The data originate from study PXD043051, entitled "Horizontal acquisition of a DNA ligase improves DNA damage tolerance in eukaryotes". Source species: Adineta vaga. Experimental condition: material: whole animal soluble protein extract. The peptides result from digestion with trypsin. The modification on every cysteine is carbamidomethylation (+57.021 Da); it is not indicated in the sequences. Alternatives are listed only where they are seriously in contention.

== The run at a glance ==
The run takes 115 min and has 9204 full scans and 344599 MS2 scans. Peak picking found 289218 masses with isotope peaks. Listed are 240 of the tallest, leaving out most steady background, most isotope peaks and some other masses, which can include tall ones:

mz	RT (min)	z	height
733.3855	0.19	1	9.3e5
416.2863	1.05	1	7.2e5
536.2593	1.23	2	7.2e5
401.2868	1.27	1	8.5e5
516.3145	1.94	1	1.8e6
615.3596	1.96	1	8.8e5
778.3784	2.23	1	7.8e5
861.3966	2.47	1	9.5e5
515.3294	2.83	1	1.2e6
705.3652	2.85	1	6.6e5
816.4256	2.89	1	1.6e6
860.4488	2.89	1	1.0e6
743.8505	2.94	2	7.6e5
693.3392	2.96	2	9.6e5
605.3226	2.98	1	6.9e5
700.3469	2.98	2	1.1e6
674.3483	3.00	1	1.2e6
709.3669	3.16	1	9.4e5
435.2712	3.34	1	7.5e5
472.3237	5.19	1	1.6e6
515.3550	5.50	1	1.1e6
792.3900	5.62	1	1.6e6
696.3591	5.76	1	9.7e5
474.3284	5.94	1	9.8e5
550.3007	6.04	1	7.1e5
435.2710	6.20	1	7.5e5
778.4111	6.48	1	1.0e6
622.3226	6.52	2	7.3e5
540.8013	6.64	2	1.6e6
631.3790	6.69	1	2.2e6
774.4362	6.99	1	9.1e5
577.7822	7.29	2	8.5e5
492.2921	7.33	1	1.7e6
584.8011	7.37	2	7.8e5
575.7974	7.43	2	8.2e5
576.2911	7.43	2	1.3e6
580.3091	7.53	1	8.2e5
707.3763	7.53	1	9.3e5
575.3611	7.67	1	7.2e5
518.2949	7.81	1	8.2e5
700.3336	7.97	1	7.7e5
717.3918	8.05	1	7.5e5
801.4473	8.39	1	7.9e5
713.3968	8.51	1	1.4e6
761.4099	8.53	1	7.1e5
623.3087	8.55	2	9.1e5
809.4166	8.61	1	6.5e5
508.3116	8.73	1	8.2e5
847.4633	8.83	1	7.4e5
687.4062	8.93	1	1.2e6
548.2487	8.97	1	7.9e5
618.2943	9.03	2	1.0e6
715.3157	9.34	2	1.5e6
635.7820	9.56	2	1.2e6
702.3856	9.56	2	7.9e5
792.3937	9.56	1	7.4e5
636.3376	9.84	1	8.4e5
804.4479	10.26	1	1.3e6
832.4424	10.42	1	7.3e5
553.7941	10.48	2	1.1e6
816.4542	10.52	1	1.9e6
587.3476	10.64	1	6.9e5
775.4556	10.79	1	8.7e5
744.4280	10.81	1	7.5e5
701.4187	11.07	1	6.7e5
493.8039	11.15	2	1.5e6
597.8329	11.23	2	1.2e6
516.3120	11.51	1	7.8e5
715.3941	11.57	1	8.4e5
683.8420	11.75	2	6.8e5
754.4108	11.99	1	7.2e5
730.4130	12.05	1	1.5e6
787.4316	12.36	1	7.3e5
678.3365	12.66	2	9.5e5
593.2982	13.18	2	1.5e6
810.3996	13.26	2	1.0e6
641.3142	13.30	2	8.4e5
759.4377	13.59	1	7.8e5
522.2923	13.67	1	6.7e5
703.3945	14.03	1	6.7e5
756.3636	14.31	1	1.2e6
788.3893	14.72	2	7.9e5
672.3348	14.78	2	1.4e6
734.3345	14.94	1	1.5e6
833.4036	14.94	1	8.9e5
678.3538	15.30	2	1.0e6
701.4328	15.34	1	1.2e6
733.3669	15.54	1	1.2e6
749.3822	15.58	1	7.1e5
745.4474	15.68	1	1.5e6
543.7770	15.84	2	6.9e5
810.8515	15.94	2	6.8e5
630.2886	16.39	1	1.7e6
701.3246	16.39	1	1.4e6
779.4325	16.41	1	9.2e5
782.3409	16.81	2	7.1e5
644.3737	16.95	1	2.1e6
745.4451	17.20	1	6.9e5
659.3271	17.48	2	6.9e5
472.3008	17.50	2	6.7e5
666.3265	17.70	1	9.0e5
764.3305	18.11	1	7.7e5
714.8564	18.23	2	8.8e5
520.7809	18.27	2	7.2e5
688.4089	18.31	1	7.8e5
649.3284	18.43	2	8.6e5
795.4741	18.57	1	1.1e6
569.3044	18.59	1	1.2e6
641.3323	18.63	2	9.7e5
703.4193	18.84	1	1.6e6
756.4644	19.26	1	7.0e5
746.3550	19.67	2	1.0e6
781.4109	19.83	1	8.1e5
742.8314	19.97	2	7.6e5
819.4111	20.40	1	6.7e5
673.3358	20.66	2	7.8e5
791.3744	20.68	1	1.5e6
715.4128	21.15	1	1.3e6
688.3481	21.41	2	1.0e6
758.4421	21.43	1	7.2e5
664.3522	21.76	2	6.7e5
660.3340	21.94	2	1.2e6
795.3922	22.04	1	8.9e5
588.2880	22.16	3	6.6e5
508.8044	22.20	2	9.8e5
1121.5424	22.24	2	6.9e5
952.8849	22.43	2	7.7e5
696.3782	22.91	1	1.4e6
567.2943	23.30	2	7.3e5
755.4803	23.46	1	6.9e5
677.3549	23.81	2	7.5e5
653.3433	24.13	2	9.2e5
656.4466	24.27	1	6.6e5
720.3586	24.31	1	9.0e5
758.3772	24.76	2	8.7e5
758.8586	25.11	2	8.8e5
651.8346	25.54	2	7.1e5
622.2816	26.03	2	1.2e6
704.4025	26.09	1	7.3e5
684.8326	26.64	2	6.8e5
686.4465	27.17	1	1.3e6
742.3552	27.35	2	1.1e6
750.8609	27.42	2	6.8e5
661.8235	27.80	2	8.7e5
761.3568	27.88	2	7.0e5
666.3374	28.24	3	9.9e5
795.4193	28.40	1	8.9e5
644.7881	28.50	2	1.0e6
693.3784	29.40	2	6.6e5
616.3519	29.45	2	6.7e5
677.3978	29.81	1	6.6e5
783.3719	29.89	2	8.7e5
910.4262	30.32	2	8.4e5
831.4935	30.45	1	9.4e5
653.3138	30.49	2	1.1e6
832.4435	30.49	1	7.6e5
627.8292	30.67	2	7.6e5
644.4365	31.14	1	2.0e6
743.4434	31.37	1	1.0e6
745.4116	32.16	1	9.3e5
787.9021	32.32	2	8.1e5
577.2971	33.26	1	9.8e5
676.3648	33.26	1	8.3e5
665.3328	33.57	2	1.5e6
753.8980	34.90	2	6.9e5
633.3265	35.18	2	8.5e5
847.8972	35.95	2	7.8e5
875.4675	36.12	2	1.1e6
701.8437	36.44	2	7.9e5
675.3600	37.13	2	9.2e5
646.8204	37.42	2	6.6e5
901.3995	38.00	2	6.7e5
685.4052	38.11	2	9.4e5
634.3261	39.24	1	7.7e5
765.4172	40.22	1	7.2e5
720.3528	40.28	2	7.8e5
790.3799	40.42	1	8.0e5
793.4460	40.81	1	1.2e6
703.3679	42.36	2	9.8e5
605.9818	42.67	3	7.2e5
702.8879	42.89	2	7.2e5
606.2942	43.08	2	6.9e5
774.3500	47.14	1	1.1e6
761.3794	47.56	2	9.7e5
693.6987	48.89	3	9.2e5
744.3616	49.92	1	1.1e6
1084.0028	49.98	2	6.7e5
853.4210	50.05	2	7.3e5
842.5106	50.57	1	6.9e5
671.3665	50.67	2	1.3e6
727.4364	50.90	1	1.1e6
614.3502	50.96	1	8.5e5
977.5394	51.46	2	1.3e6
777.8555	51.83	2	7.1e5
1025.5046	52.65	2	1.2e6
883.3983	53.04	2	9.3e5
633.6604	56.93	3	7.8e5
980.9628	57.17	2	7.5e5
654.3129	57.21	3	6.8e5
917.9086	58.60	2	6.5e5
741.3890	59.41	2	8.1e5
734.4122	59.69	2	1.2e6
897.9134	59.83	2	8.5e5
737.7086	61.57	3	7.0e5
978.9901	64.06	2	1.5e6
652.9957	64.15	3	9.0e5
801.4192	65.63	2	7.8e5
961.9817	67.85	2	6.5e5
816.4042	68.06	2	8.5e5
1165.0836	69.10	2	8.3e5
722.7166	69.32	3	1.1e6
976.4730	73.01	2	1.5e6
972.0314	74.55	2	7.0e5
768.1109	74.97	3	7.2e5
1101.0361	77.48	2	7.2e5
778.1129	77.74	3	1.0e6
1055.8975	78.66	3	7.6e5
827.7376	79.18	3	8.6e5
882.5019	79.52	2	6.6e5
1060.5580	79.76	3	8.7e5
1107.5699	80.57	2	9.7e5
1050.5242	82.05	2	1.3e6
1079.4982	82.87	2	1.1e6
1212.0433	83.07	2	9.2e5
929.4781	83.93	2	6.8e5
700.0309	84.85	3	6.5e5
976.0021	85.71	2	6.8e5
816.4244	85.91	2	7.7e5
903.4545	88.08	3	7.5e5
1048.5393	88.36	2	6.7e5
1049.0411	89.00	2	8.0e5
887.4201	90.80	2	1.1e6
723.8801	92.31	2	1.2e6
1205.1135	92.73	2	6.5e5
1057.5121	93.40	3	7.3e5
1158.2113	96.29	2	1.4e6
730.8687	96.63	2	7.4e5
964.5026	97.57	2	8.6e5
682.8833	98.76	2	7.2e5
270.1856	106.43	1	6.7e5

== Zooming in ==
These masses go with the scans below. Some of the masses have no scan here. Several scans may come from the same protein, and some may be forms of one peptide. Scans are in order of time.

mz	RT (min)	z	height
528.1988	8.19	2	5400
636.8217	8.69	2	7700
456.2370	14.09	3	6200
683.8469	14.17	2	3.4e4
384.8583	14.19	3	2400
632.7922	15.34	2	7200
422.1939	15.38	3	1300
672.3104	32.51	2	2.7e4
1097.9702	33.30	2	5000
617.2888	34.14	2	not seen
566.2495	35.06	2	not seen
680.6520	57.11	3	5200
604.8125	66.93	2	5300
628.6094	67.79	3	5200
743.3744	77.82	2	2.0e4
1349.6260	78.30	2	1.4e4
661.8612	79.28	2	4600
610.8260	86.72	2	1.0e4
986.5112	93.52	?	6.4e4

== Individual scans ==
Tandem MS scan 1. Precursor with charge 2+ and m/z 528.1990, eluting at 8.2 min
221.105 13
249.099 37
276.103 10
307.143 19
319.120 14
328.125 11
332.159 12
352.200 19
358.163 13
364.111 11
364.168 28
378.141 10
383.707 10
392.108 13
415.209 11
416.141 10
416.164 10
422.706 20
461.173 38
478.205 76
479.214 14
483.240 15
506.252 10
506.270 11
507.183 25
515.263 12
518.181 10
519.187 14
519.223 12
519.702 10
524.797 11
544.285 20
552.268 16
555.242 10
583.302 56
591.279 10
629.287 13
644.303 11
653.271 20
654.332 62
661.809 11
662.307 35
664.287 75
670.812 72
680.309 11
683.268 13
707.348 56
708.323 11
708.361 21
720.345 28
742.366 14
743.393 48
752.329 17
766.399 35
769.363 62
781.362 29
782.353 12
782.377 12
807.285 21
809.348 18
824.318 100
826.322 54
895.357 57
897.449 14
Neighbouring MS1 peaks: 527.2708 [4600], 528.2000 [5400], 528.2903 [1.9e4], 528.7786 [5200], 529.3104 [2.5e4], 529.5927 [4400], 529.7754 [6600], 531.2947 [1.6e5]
Annotated peaks: y2 +CK (307.143); y3 +G (364.168); y4 +N (478.205); y5 +W (664.287); y6 +C (824.318); y7 +A (895.357); b3 +CAC (392.108); y4-NH3 (461.173); y6-NH3 (807.285); a3 (364.111); prec-H2O++ (519.187); int CWNG (518.181)
Match: CACWNGCK (very high, 99%)

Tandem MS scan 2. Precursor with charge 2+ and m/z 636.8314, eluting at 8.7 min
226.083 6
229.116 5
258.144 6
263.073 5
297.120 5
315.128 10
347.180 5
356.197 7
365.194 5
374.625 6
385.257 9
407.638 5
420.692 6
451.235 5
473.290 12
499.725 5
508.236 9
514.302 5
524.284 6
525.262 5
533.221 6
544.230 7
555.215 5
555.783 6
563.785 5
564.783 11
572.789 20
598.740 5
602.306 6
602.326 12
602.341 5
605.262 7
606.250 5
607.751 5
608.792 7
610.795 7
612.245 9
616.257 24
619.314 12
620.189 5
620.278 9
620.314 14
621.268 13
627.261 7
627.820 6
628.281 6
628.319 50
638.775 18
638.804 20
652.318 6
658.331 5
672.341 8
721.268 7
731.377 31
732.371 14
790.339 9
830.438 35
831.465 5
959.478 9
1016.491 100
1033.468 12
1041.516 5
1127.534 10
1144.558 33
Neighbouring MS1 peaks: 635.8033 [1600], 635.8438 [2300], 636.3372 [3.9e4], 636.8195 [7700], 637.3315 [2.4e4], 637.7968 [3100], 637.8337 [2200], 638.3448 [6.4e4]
Annotated peaks: y4 (473.290); y5 +E (602.326); y7 +ID (830.438); y8 +E (959.478); y9 +G (1016.491); y10 +Q (1144.558); y10++ (572.789); b9 (1041.516); y10-NH3 (1127.534); y10-H2O++ (563.785); prec-H2O++ (627.820); prec-NH3++ (628.319); int ID (229.116); int QGE-H2O (297.120); int QGE (315.128)
Match: KQGEIDEIQGR (very high, 99%)

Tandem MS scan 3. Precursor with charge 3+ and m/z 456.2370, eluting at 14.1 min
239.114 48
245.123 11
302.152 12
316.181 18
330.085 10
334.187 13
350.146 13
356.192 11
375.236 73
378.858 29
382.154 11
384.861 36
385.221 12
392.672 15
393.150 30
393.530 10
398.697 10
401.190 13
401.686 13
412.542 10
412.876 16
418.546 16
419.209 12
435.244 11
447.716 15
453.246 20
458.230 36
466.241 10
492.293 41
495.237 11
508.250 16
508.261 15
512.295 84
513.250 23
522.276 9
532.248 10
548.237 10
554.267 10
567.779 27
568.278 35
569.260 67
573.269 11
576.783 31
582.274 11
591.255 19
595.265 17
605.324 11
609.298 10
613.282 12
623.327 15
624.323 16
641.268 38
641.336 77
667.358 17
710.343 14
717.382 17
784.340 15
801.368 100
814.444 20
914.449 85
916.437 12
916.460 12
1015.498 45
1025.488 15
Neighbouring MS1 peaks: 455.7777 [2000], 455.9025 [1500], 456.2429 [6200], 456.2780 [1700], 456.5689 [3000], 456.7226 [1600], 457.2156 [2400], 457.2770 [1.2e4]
Annotated peaks: y3 +LSR (375.236); y4 +H (512.295); y5 +E (641.336); y6 +C (801.368); y6++ (401.190); y7 +L (914.449); y8 +T (1015.498); y8++ (508.250); y9++ +H (576.783); y9+++ (384.861); b4 (453.246); y2-NH3 (245.123); y5-H2O (623.327); y6-NH3 (784.340); y6-NH3++ (392.672); y9-H2O++ (567.779); b3-H2O (334.187); int TH (239.114); y9-H2O++ isotope (568.278)
Match: LTHTLCEHLSR (very high, 99%)

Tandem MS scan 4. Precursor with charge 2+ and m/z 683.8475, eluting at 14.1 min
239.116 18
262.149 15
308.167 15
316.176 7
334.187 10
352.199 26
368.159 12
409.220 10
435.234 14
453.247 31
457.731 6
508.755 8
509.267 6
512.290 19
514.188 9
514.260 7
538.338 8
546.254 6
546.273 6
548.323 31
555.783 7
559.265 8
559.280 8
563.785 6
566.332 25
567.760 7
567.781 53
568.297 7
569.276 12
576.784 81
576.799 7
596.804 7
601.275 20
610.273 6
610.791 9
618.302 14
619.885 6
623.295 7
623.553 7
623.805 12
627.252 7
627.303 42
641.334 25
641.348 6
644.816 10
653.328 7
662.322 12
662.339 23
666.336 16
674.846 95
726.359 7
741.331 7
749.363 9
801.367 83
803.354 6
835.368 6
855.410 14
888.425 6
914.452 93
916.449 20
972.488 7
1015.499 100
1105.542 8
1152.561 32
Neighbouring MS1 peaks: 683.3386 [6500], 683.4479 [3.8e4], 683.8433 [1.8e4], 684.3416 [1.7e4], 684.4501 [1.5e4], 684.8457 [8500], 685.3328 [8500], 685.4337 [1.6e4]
The same neutral mass as scan 3, in a different charge state and at about the same time. Recurring here: that scan's b4, y4, y5, y6, y7, y8 and y9++.
Annotated peaks: y2 +SR (262.149); y4 +HL (512.290); y5 +E (641.334); y6 +C (801.367); y7 +L (914.452); y7++ (457.731); y8 +T (1015.499); y9 +H (1152.561); y9++ (576.784); y10++ +T (627.303); b3 +LTH (352.199); b4 +T (453.247); b5 +L (566.332); b6 +C (726.359); b7 +E (855.410); b9 +HL (1105.542); b10++ +S (596.804); y9-H2O++ (567.781); y10-H2O++ (618.302); b3-H2O (334.187); b4-H2O (435.234); b5-H2O (548.323); a5 (538.338); prec-H2O++ (674.846); int TH (239.116)
Match: LTHTLCEHLSR (very high, 99%)

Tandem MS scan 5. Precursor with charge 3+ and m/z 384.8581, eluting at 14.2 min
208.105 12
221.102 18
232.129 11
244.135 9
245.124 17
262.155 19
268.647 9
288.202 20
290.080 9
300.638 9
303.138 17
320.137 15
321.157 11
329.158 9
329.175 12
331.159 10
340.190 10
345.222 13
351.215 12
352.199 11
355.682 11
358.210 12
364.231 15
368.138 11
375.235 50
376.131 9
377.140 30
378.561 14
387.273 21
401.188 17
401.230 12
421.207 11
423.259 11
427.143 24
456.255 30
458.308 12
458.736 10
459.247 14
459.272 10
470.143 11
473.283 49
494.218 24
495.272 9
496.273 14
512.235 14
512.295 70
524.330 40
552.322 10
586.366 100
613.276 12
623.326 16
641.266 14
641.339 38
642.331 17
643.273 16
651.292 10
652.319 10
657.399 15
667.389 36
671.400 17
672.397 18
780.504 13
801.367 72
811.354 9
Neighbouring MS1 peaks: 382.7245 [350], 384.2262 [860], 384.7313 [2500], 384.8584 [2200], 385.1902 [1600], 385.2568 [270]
Relative to scan 4, this peptide measures about 214.13 Da lighter. Recurring here: that scan's y2, y4, y5 and y6. Moved by the same mass: that scan's b5 to 352.199 (b3 here), b6 to 512.235 (b4 here).
Annotated peaks: y2 +SR (262.155); y3 +L (375.235); y4 +H (512.295); y5 +E (641.339); y6 +C (801.367); y6++ (401.188); b3 +HTL (352.199); b4 +C (512.235); b5 +E (641.266); y2-NH3 (245.124); y3-NH3 (358.210); y4-NH3 (495.272); y5-H2O (623.326); b2-H2O (221.102); b4-H2O (494.218); a5 (613.276); int CEH (427.143)
Match: HTLCEHLSR (very high, 99%)

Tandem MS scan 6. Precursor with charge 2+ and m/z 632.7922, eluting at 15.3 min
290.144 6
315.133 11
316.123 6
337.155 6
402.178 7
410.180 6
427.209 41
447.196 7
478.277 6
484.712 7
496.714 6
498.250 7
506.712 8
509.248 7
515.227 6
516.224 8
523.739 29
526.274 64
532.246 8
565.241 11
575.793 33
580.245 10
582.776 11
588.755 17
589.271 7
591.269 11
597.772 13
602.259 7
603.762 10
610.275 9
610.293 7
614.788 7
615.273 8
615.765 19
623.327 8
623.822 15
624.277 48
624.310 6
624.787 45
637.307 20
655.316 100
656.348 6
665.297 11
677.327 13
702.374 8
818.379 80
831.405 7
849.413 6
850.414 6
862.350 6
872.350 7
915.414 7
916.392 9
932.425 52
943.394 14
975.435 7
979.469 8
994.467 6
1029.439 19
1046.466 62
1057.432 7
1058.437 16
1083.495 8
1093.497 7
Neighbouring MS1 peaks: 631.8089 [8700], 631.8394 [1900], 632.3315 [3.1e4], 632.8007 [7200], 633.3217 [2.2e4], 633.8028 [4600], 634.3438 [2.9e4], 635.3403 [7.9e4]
Annotated peaks: y2 +DR (290.144); y3 +H (427.209); y4 +V (526.274); y5 +E (655.316); y6 +Y (818.379); y7 +N (932.425); y8 +N (1046.466); y8++ (523.739); b4 (447.196); b8 (975.435); y3-NH3 (410.180); y4-NH3 (509.248); y5-H2O (637.307); y8-NH3 (1029.439); y8-NH3++ (515.227); y9-NH3++ (588.755); prec-NH3++ (624.277)
Match: AFNNYEVHDR (very high, 99%)

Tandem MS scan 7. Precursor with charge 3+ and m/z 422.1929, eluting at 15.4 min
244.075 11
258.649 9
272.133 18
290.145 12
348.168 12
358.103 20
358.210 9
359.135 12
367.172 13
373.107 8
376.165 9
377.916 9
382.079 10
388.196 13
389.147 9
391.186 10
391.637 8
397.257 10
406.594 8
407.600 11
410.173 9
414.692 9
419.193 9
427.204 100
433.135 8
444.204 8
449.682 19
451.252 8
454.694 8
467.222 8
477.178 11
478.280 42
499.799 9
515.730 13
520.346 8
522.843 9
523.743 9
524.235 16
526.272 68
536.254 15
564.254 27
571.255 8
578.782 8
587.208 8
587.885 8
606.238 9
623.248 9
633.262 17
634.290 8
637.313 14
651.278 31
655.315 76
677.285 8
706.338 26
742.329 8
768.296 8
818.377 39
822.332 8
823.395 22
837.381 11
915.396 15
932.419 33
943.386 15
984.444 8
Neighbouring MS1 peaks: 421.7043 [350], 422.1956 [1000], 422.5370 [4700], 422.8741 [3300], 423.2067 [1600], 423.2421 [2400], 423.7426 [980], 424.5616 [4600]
Same neutral mass as scan 6, in a different charge state and at about the same time. Recurring here: that scan's y2, y3, y4, y5, y6 and y7.
Annotated peaks: y2 +DR (290.145); y3 +H (427.204); y4 +V (526.272); y5 +E (655.315); y6 +Y (818.377); y7 +N (932.419); y2-H2O (272.133); y3-NH3 (410.173); y7-NH3 (915.396)
Match: AFNNYEVHDR (very high, 99%)

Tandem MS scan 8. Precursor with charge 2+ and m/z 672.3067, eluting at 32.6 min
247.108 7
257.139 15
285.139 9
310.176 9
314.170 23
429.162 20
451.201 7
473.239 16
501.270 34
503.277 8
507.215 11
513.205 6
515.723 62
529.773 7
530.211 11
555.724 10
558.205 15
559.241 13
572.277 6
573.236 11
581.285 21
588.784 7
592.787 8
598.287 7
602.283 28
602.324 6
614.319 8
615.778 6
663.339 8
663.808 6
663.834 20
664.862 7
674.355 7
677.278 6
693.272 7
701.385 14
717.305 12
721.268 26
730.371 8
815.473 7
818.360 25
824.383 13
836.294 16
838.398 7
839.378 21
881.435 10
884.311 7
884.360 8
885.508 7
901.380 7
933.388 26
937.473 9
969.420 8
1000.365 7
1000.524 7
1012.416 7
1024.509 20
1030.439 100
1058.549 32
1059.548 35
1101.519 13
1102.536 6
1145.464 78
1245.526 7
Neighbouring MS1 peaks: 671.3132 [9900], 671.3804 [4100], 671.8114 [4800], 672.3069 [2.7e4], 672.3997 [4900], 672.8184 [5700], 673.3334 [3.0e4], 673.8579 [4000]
Annotated peaks: y2 +YK (310.176); y3 +Y (473.239); y4 +E (602.283); y5 +D (717.305); y6 +T (818.360); y7 +D (933.388); y8 +P (1030.439); y8++ (515.723); y9 +D (1145.464); y9++ (573.236); b3 +VVD (314.170); y8-H2O (1012.416); y8-NH3++ (507.215); int DPDT (429.162); int PDTDE (558.205); int PDTDEY (721.268)
Match: VVDPDTDEYYK (very high, 99%)

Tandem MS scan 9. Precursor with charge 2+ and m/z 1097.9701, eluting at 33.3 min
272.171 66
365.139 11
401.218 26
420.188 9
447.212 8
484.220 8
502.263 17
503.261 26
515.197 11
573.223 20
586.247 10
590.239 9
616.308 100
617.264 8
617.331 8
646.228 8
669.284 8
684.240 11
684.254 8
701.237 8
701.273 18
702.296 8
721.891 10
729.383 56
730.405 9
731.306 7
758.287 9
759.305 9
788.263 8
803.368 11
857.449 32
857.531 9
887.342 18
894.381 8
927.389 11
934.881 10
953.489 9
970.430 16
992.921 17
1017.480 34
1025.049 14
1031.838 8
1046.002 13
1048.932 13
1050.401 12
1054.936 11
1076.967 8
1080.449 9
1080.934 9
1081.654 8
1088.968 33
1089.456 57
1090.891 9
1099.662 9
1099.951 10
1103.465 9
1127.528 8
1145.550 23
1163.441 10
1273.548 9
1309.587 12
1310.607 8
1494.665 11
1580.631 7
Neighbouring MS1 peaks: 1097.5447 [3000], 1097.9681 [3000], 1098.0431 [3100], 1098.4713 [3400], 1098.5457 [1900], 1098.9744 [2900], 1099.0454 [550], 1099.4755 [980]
Annotated peaks: y2 +PR (272.171); y3 +E (401.218); y4 +T (502.263); y5 +N (616.308); y6 +I (729.383); y7 +Q (857.449); y8 +C (1017.480); y9 +Q (1145.550); y12 +GEY (1494.665); b5 (573.223); b6 +Q (701.273); b7 +G (758.287); b8 +E (887.342); b9 +Y (1050.401); y9-H2O (1127.528); b6-NH3 (684.254); prec-H2O++ (1088.968); prec-NH3++ (1089.456)
Match: VNEDDQGEYQCQINTEPR (very high, 99%)

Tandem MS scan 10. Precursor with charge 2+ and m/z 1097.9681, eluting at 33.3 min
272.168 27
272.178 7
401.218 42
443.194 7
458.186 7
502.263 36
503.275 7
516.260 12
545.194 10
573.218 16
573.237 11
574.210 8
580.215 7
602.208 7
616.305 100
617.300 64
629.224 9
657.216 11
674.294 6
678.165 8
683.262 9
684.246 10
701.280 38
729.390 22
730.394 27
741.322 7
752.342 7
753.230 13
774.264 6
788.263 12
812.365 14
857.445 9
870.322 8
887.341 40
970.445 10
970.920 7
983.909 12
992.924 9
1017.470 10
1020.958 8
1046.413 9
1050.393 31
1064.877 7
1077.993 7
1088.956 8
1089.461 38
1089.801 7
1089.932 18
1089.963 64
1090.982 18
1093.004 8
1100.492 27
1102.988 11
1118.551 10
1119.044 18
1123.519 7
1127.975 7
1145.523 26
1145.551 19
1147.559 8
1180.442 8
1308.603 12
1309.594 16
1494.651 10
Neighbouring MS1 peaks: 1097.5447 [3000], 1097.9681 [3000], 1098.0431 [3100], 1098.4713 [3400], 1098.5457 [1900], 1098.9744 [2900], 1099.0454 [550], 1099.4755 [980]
The same precursor as scan 9 and at about the same time. Recurring here: that scan's y2, y3, y4, y5, y6, y7, y8 and y12.
Annotated peaks: y2 +PR (272.168); y3 +E (401.218); y4 +T (502.263); y5 +N (616.305); y6 +I (729.390); y7 +Q (857.445); y8 +C (1017.470); y9 +Q (1145.523); y10 +Y (1308.603); y12 +GE (1494.651); b4 (458.186); b5 +D (573.218); b6 +Q (701.280); b8 +GE (887.341); b9 +Y (1050.393); b6-H2O (683.262); b6-NH3 (684.246); b8-NH3 (870.322); prec-H2O++ (1088.956); prec-NH3++ (1089.461); int YQCQ (580.215); prec-NH3++ isotope (1089.963)
Match: VNEDDQGEYQCQINTEPR (very high, 99%)

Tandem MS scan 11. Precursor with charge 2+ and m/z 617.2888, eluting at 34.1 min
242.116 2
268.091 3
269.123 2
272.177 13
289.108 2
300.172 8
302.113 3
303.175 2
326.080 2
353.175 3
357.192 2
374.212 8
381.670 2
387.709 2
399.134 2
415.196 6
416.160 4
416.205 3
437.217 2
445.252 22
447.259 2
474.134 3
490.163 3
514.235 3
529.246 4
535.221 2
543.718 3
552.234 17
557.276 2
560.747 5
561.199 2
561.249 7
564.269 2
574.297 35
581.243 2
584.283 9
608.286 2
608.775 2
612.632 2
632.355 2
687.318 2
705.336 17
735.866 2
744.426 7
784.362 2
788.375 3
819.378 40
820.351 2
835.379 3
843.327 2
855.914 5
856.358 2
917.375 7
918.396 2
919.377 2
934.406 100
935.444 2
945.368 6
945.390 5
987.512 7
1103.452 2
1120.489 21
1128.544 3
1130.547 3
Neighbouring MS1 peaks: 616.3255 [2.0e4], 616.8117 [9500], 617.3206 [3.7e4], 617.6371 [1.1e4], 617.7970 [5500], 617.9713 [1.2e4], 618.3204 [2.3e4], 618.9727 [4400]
Annotated peaks: y2 +QR (303.175); y3 +A (374.212); y4 +A (445.252); y5 +E (574.297); y6 +M (705.336); y6++ (353.175); y7 +N (819.378); y8 +D (934.406); y9 +W (1120.489); y9++ (560.747); b2 +IW (300.172); b3 +D (415.196); b4 +N (529.246); y3-NH3 (357.192); y5-NH3 (557.276); y6-H2O (687.318); y8-NH3 (917.375); y9-NH3 (1103.452); y9-NH3++ (552.234); b7-NH3 (843.327); a2 (272.177); prec-H2O++ (608.286); prec-NH3++ (608.775); int WD (302.113); int WDN (416.160); int DNME (490.163)
Match: IWDNMEAAQR (very high, 99%)

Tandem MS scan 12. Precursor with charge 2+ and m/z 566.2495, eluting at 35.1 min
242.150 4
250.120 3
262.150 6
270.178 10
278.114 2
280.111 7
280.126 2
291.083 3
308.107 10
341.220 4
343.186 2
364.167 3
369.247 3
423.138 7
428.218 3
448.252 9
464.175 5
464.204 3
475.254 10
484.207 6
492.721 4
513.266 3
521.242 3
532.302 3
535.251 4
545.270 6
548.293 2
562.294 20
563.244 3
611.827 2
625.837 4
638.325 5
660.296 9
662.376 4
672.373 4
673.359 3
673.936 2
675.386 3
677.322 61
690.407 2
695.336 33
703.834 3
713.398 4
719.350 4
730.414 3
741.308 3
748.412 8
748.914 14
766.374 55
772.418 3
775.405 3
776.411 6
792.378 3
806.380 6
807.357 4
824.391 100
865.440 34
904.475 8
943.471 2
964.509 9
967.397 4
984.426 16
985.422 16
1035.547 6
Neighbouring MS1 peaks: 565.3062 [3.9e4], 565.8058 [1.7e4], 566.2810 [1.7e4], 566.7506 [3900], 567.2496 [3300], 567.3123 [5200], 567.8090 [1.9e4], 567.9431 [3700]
Annotated peaks: y2 +SR (262.150); y4 +SV (448.252); y5 +N (562.294); y6 +D (677.322); y7 +F (824.391); y8 +C (984.426); b2 +FC (308.107); y5-NH3 (545.270); y6-NH3 (660.296); y7-H2O (806.380); y7-NH3 (807.357); y8-NH3 (967.397); a2 (280.111); int FDNS (464.175); y8 isotope (985.422)
Match: FCFDNSVSR (very high, 99%)

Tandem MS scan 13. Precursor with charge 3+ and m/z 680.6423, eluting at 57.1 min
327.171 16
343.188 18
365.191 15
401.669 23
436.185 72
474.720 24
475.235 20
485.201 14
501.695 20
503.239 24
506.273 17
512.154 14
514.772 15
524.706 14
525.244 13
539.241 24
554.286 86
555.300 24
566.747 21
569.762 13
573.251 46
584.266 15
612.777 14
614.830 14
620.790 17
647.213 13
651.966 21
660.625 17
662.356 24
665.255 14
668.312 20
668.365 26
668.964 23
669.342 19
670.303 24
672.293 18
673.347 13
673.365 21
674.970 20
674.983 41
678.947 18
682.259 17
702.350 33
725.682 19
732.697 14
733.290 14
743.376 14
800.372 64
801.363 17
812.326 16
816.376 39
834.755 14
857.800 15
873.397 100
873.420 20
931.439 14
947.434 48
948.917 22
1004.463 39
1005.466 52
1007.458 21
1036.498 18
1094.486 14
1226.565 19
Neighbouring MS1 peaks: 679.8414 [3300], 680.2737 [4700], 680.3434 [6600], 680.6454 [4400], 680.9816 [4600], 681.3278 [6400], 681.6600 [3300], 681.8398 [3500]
Annotated peaks: y3 +CEK (436.185); y4 +H (573.251); y6 +NL (800.372); y7 +F (947.434); y8 +G (1004.463); y9++ +Y (584.266); y10++ +G (612.777); b2 +RW (343.188); b6 (816.376); b7 +G (873.397); b10++ +YGF (620.790); y5-H2O (668.312); prec-NH3+++ (674.970); int NLH (365.191)
Match: RWPDFNGYGFNLHCEK (very high, 99%)

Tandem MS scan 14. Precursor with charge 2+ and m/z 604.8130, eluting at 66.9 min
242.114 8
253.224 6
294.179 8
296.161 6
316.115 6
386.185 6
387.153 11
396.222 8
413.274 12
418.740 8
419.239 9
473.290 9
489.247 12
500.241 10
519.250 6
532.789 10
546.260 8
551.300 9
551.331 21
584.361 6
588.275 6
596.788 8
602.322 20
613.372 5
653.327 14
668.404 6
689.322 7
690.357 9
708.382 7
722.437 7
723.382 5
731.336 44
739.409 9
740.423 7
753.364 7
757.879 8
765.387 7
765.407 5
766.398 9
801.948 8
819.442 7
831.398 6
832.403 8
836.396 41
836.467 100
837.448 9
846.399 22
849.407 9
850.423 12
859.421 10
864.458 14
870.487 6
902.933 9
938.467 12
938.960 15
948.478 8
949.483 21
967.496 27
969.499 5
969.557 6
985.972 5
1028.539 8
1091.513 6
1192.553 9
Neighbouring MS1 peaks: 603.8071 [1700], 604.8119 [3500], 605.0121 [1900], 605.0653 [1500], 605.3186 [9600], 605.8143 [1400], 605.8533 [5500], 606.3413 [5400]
Annotated peaks: y2 +FK (294.179); y6 (739.409); y7 +P (836.467); y7++ (418.740); y8 +M (967.496); y9++ +P (532.789); b3 +SGP (242.114); y4-H2O (551.300); y7-NH3 (819.442); int PGLQ (396.222); int PGLQFF (690.357)
Match: SGPMPGLQFFK (very high, 98%)

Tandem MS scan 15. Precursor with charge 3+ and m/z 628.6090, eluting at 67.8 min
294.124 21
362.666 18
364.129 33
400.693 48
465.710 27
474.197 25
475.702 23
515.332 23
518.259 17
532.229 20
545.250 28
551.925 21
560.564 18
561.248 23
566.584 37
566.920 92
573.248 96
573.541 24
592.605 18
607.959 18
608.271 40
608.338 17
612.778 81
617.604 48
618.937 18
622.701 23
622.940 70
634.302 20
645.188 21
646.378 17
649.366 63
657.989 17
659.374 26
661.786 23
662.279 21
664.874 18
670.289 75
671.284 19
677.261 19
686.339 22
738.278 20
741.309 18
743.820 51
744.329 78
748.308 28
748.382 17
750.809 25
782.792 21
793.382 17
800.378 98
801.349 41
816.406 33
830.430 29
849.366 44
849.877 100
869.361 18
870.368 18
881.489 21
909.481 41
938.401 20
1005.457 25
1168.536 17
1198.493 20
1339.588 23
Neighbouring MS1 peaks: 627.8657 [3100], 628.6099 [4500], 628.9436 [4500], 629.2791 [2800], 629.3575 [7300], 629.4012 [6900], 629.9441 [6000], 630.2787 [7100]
Relative to scan 13, this peptide measures about 156.10 Da lighter. Shared peaks include that scan's y4, y6 and y10++.
Annotated peaks: y4 (573.248); y5 +L (686.339); y6 +N (800.378); y6++ (400.693); y10++ (612.778); y14++ (849.366); y14+++ (566.584); b10 (1198.493); b14++ (869.361); y7-NH3++ (465.710); prec-NH3+++ (622.940); int PDFN (474.197)
Match: WPDFNGYGFNLHCEK (high, 90%)

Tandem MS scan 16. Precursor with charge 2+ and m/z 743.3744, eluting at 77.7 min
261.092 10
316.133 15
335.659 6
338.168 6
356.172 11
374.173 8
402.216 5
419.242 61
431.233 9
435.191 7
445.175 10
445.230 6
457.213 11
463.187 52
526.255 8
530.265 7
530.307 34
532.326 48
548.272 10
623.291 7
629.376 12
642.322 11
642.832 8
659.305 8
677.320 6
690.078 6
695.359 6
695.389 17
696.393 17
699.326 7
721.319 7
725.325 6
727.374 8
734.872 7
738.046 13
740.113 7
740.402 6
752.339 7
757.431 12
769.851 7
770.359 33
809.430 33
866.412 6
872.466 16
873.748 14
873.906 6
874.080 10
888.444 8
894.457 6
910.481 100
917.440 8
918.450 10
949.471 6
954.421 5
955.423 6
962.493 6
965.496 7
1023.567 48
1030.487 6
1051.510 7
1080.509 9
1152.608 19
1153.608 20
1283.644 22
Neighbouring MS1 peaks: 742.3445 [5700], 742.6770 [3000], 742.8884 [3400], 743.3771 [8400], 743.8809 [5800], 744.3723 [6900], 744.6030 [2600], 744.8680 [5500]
Annotated peaks: y3 +PFR (419.242); y4 +L (532.326); y5 +Y (695.389); y6 +N (809.430); y7 +T (910.481); y8 +I (1023.567); y9 +E (1152.608); y10 +M (1283.644); y10++ (642.322); b4 (463.187); b6 +IT (677.320); b8 +NY (954.421); y3-NH3 (402.216); b3-H2O (316.133); b4-H2O (445.175); b6-H2O (659.305); a4 (435.191); int ME (261.092); int MEI (374.173); b8 isotope (955.423); y9 isotope (1153.608)
Match: TTMEITNYLPFR (very high, 99%)

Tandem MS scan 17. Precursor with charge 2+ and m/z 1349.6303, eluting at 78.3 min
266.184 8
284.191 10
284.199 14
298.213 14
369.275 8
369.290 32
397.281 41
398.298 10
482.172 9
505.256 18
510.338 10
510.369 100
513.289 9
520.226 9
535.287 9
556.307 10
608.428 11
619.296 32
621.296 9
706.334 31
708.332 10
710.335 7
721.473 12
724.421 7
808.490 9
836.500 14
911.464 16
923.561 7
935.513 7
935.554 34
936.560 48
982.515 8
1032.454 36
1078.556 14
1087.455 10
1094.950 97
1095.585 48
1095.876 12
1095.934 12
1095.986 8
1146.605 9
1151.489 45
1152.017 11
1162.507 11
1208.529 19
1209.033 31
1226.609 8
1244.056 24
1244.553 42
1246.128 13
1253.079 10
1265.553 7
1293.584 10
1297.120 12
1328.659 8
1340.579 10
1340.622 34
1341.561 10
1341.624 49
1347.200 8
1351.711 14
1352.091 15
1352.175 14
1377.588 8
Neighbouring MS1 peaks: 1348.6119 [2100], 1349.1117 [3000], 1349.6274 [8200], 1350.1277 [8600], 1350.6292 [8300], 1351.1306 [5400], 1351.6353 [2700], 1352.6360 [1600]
Annotated peaks: none made
Match: no peptide assigned

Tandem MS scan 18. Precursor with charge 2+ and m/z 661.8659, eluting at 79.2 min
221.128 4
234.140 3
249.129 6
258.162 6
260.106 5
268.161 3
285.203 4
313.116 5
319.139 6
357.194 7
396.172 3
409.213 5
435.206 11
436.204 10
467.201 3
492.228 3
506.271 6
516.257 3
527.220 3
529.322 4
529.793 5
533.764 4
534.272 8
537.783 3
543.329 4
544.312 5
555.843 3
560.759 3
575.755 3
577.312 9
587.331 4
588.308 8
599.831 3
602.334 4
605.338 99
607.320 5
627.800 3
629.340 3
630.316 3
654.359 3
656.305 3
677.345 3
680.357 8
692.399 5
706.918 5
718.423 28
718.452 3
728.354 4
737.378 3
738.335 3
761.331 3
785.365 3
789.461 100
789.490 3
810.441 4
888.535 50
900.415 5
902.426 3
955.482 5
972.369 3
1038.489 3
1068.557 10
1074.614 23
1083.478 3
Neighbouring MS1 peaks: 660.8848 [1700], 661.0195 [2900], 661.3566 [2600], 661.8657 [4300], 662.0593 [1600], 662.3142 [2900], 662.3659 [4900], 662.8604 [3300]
Annotated peaks: y3 +YAR (409.213); y5 +PV (605.338); y6 +L (718.423); y7 +A (789.461); y8 +V (888.535); y9 +W (1074.614); b3 +TFW (435.206); b4 +V (534.272); y5-NH3 (588.308); b4-H2O (516.257); a2 (221.128); int WVA (357.194)
Match: TFWVALPVYAR (very high, 98%)

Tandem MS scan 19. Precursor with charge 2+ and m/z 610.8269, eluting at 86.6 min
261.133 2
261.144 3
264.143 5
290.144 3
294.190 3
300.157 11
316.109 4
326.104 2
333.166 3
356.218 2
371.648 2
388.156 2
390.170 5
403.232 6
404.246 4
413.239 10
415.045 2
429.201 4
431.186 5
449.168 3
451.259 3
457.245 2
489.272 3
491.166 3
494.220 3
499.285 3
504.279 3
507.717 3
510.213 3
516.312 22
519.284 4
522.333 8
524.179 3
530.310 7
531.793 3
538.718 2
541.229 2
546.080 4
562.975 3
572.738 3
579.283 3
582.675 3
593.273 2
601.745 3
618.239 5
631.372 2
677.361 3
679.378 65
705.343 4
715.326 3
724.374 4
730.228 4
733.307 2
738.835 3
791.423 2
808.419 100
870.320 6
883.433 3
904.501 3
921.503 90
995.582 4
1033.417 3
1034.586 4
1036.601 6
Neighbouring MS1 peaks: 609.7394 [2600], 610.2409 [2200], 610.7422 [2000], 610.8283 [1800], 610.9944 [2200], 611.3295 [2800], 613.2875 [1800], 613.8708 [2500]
Annotated peaks: y2 +DR (290.144); y3 +L (403.232); y4 +L (516.312); y5 +Y (679.378); y6 +E (808.419); y7 +L (921.503); y8 +I (1034.586); b3 +DAI (300.157); b4 +L (413.239); b6 +EY (705.343); y4-NH3 (499.285); int ILE (356.218); int ILEY (519.284)
Match: DAILEYLLDR (very high, 99%)

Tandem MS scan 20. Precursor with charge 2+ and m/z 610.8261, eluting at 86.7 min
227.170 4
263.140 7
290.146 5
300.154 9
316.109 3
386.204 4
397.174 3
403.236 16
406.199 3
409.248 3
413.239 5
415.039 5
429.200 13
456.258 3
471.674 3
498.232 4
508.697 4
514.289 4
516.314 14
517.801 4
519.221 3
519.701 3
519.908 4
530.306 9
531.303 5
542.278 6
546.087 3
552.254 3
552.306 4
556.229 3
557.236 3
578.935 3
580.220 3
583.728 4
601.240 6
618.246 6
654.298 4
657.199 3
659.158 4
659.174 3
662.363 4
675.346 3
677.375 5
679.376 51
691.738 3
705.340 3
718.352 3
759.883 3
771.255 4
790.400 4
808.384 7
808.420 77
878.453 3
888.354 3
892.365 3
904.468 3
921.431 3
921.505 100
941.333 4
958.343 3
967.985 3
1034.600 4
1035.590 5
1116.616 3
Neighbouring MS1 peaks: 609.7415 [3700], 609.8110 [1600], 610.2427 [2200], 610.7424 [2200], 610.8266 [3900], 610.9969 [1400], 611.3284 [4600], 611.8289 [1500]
The same precursor as scan 19 and at about the same time. Recurring here: that scan's b6, y2, y3, y4, y5, y6, y7 and y8.
Annotated peaks: y2 +DR (290.146); y3 +L (403.236); y4 +L (516.314); y5 +Y (679.376); y6 +E (808.420); y7 +L (921.505); y8 +I (1034.600); y8++ (517.801); b3 +DAI (300.154); b4 +L (413.239); b5 +E (542.278); b6 +Y (705.340); y3-NH3 (386.204); y5-NH3 (662.363); y6-H2O (790.400); y7-NH3 (904.468); a5 (514.289); int LEY (406.199)
Match: DAILEYLLDR (high, 90%)

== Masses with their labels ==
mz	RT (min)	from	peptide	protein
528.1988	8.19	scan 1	CACWNGCK	Uncharacterized protein (A0A814FR22)
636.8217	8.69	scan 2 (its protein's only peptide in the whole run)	KQGEIDEIQGR	Golgin subfamily A conserved domain-containing protein (A0A814N9P2) (rests on one peptide)
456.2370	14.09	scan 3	LTHTLCEHLSR	Protein CLP1 homolog (A0A818PI93)
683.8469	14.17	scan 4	LTHTLCEHLSR	Protein CLP1 homolog (A0A818PI93)
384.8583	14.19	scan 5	HTLCEHLSR	Protein CLP1 homolog (A0A818PI93)
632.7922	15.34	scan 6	AFNNYEVHDR	a variant or close relative of Uncharacterized protein (A0A814JI81)
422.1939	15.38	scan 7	AFNNYEVHDR	a variant or close relative of Uncharacterized protein (A0A814JI81)
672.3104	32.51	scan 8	VVDPDTDEYYK	Uncharacterized protein (A0A814JI81)
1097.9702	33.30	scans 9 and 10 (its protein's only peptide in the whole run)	VNEDDQGEYQCQINTEPR	Ig-like domain-containing protein (A0A814XFC2) (rests on one peptide)
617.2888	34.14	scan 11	IWDNMEAAQR	Uncharacterized protein (A0A814JI81)
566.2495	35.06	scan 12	FCFDNSVSR	Uncharacterized protein (A0A814JI81)
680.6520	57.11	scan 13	RWPDFNGYGFNLHCEK	Uncharacterized protein (A0A814JI81)
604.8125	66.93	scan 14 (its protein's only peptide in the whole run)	SGPMPGLQFFK	Diacylglycerol kinase (A0A814WD57) (rests on one peptide)
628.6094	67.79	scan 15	WPDFNGYGFNLHCEK	Uncharacterized protein (A0A814JI81)
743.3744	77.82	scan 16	TTMEITNYLPFR	a variant or close relative of Protein CLP1 homolog (A0A818PI93)
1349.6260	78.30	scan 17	no label	-
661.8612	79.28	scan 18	TFWVALPVYAR	Uncharacterized protein (A0A814FR22)
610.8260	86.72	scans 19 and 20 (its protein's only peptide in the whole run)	DAILEYLLDR	Replication termination factor 2 (A0A814LR36) (rests on one peptide)
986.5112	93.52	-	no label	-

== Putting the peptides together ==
- Scans 1 and 18: 2 peptides of Uncharacterized protein (XAT740_LOCUS12417, A0A814FR22, Adineta ricciae). These scans cover residues 157-164 and 214-224 of its 674 residues.
- Scans 3, 4, 5 and 16: 3 peptides of Protein CLP1 homolog (JYZ213_LOCUS19852, A0A818PI93, Adineta steineri) or of its close relatives.
- Scans 6, 7, 8, 11, 12, 13 and 15: 6 peptides of Uncharacterized protein (EDS130_LOCUS16858, A0A814JI81, Adineta ricciae) or of its close relatives.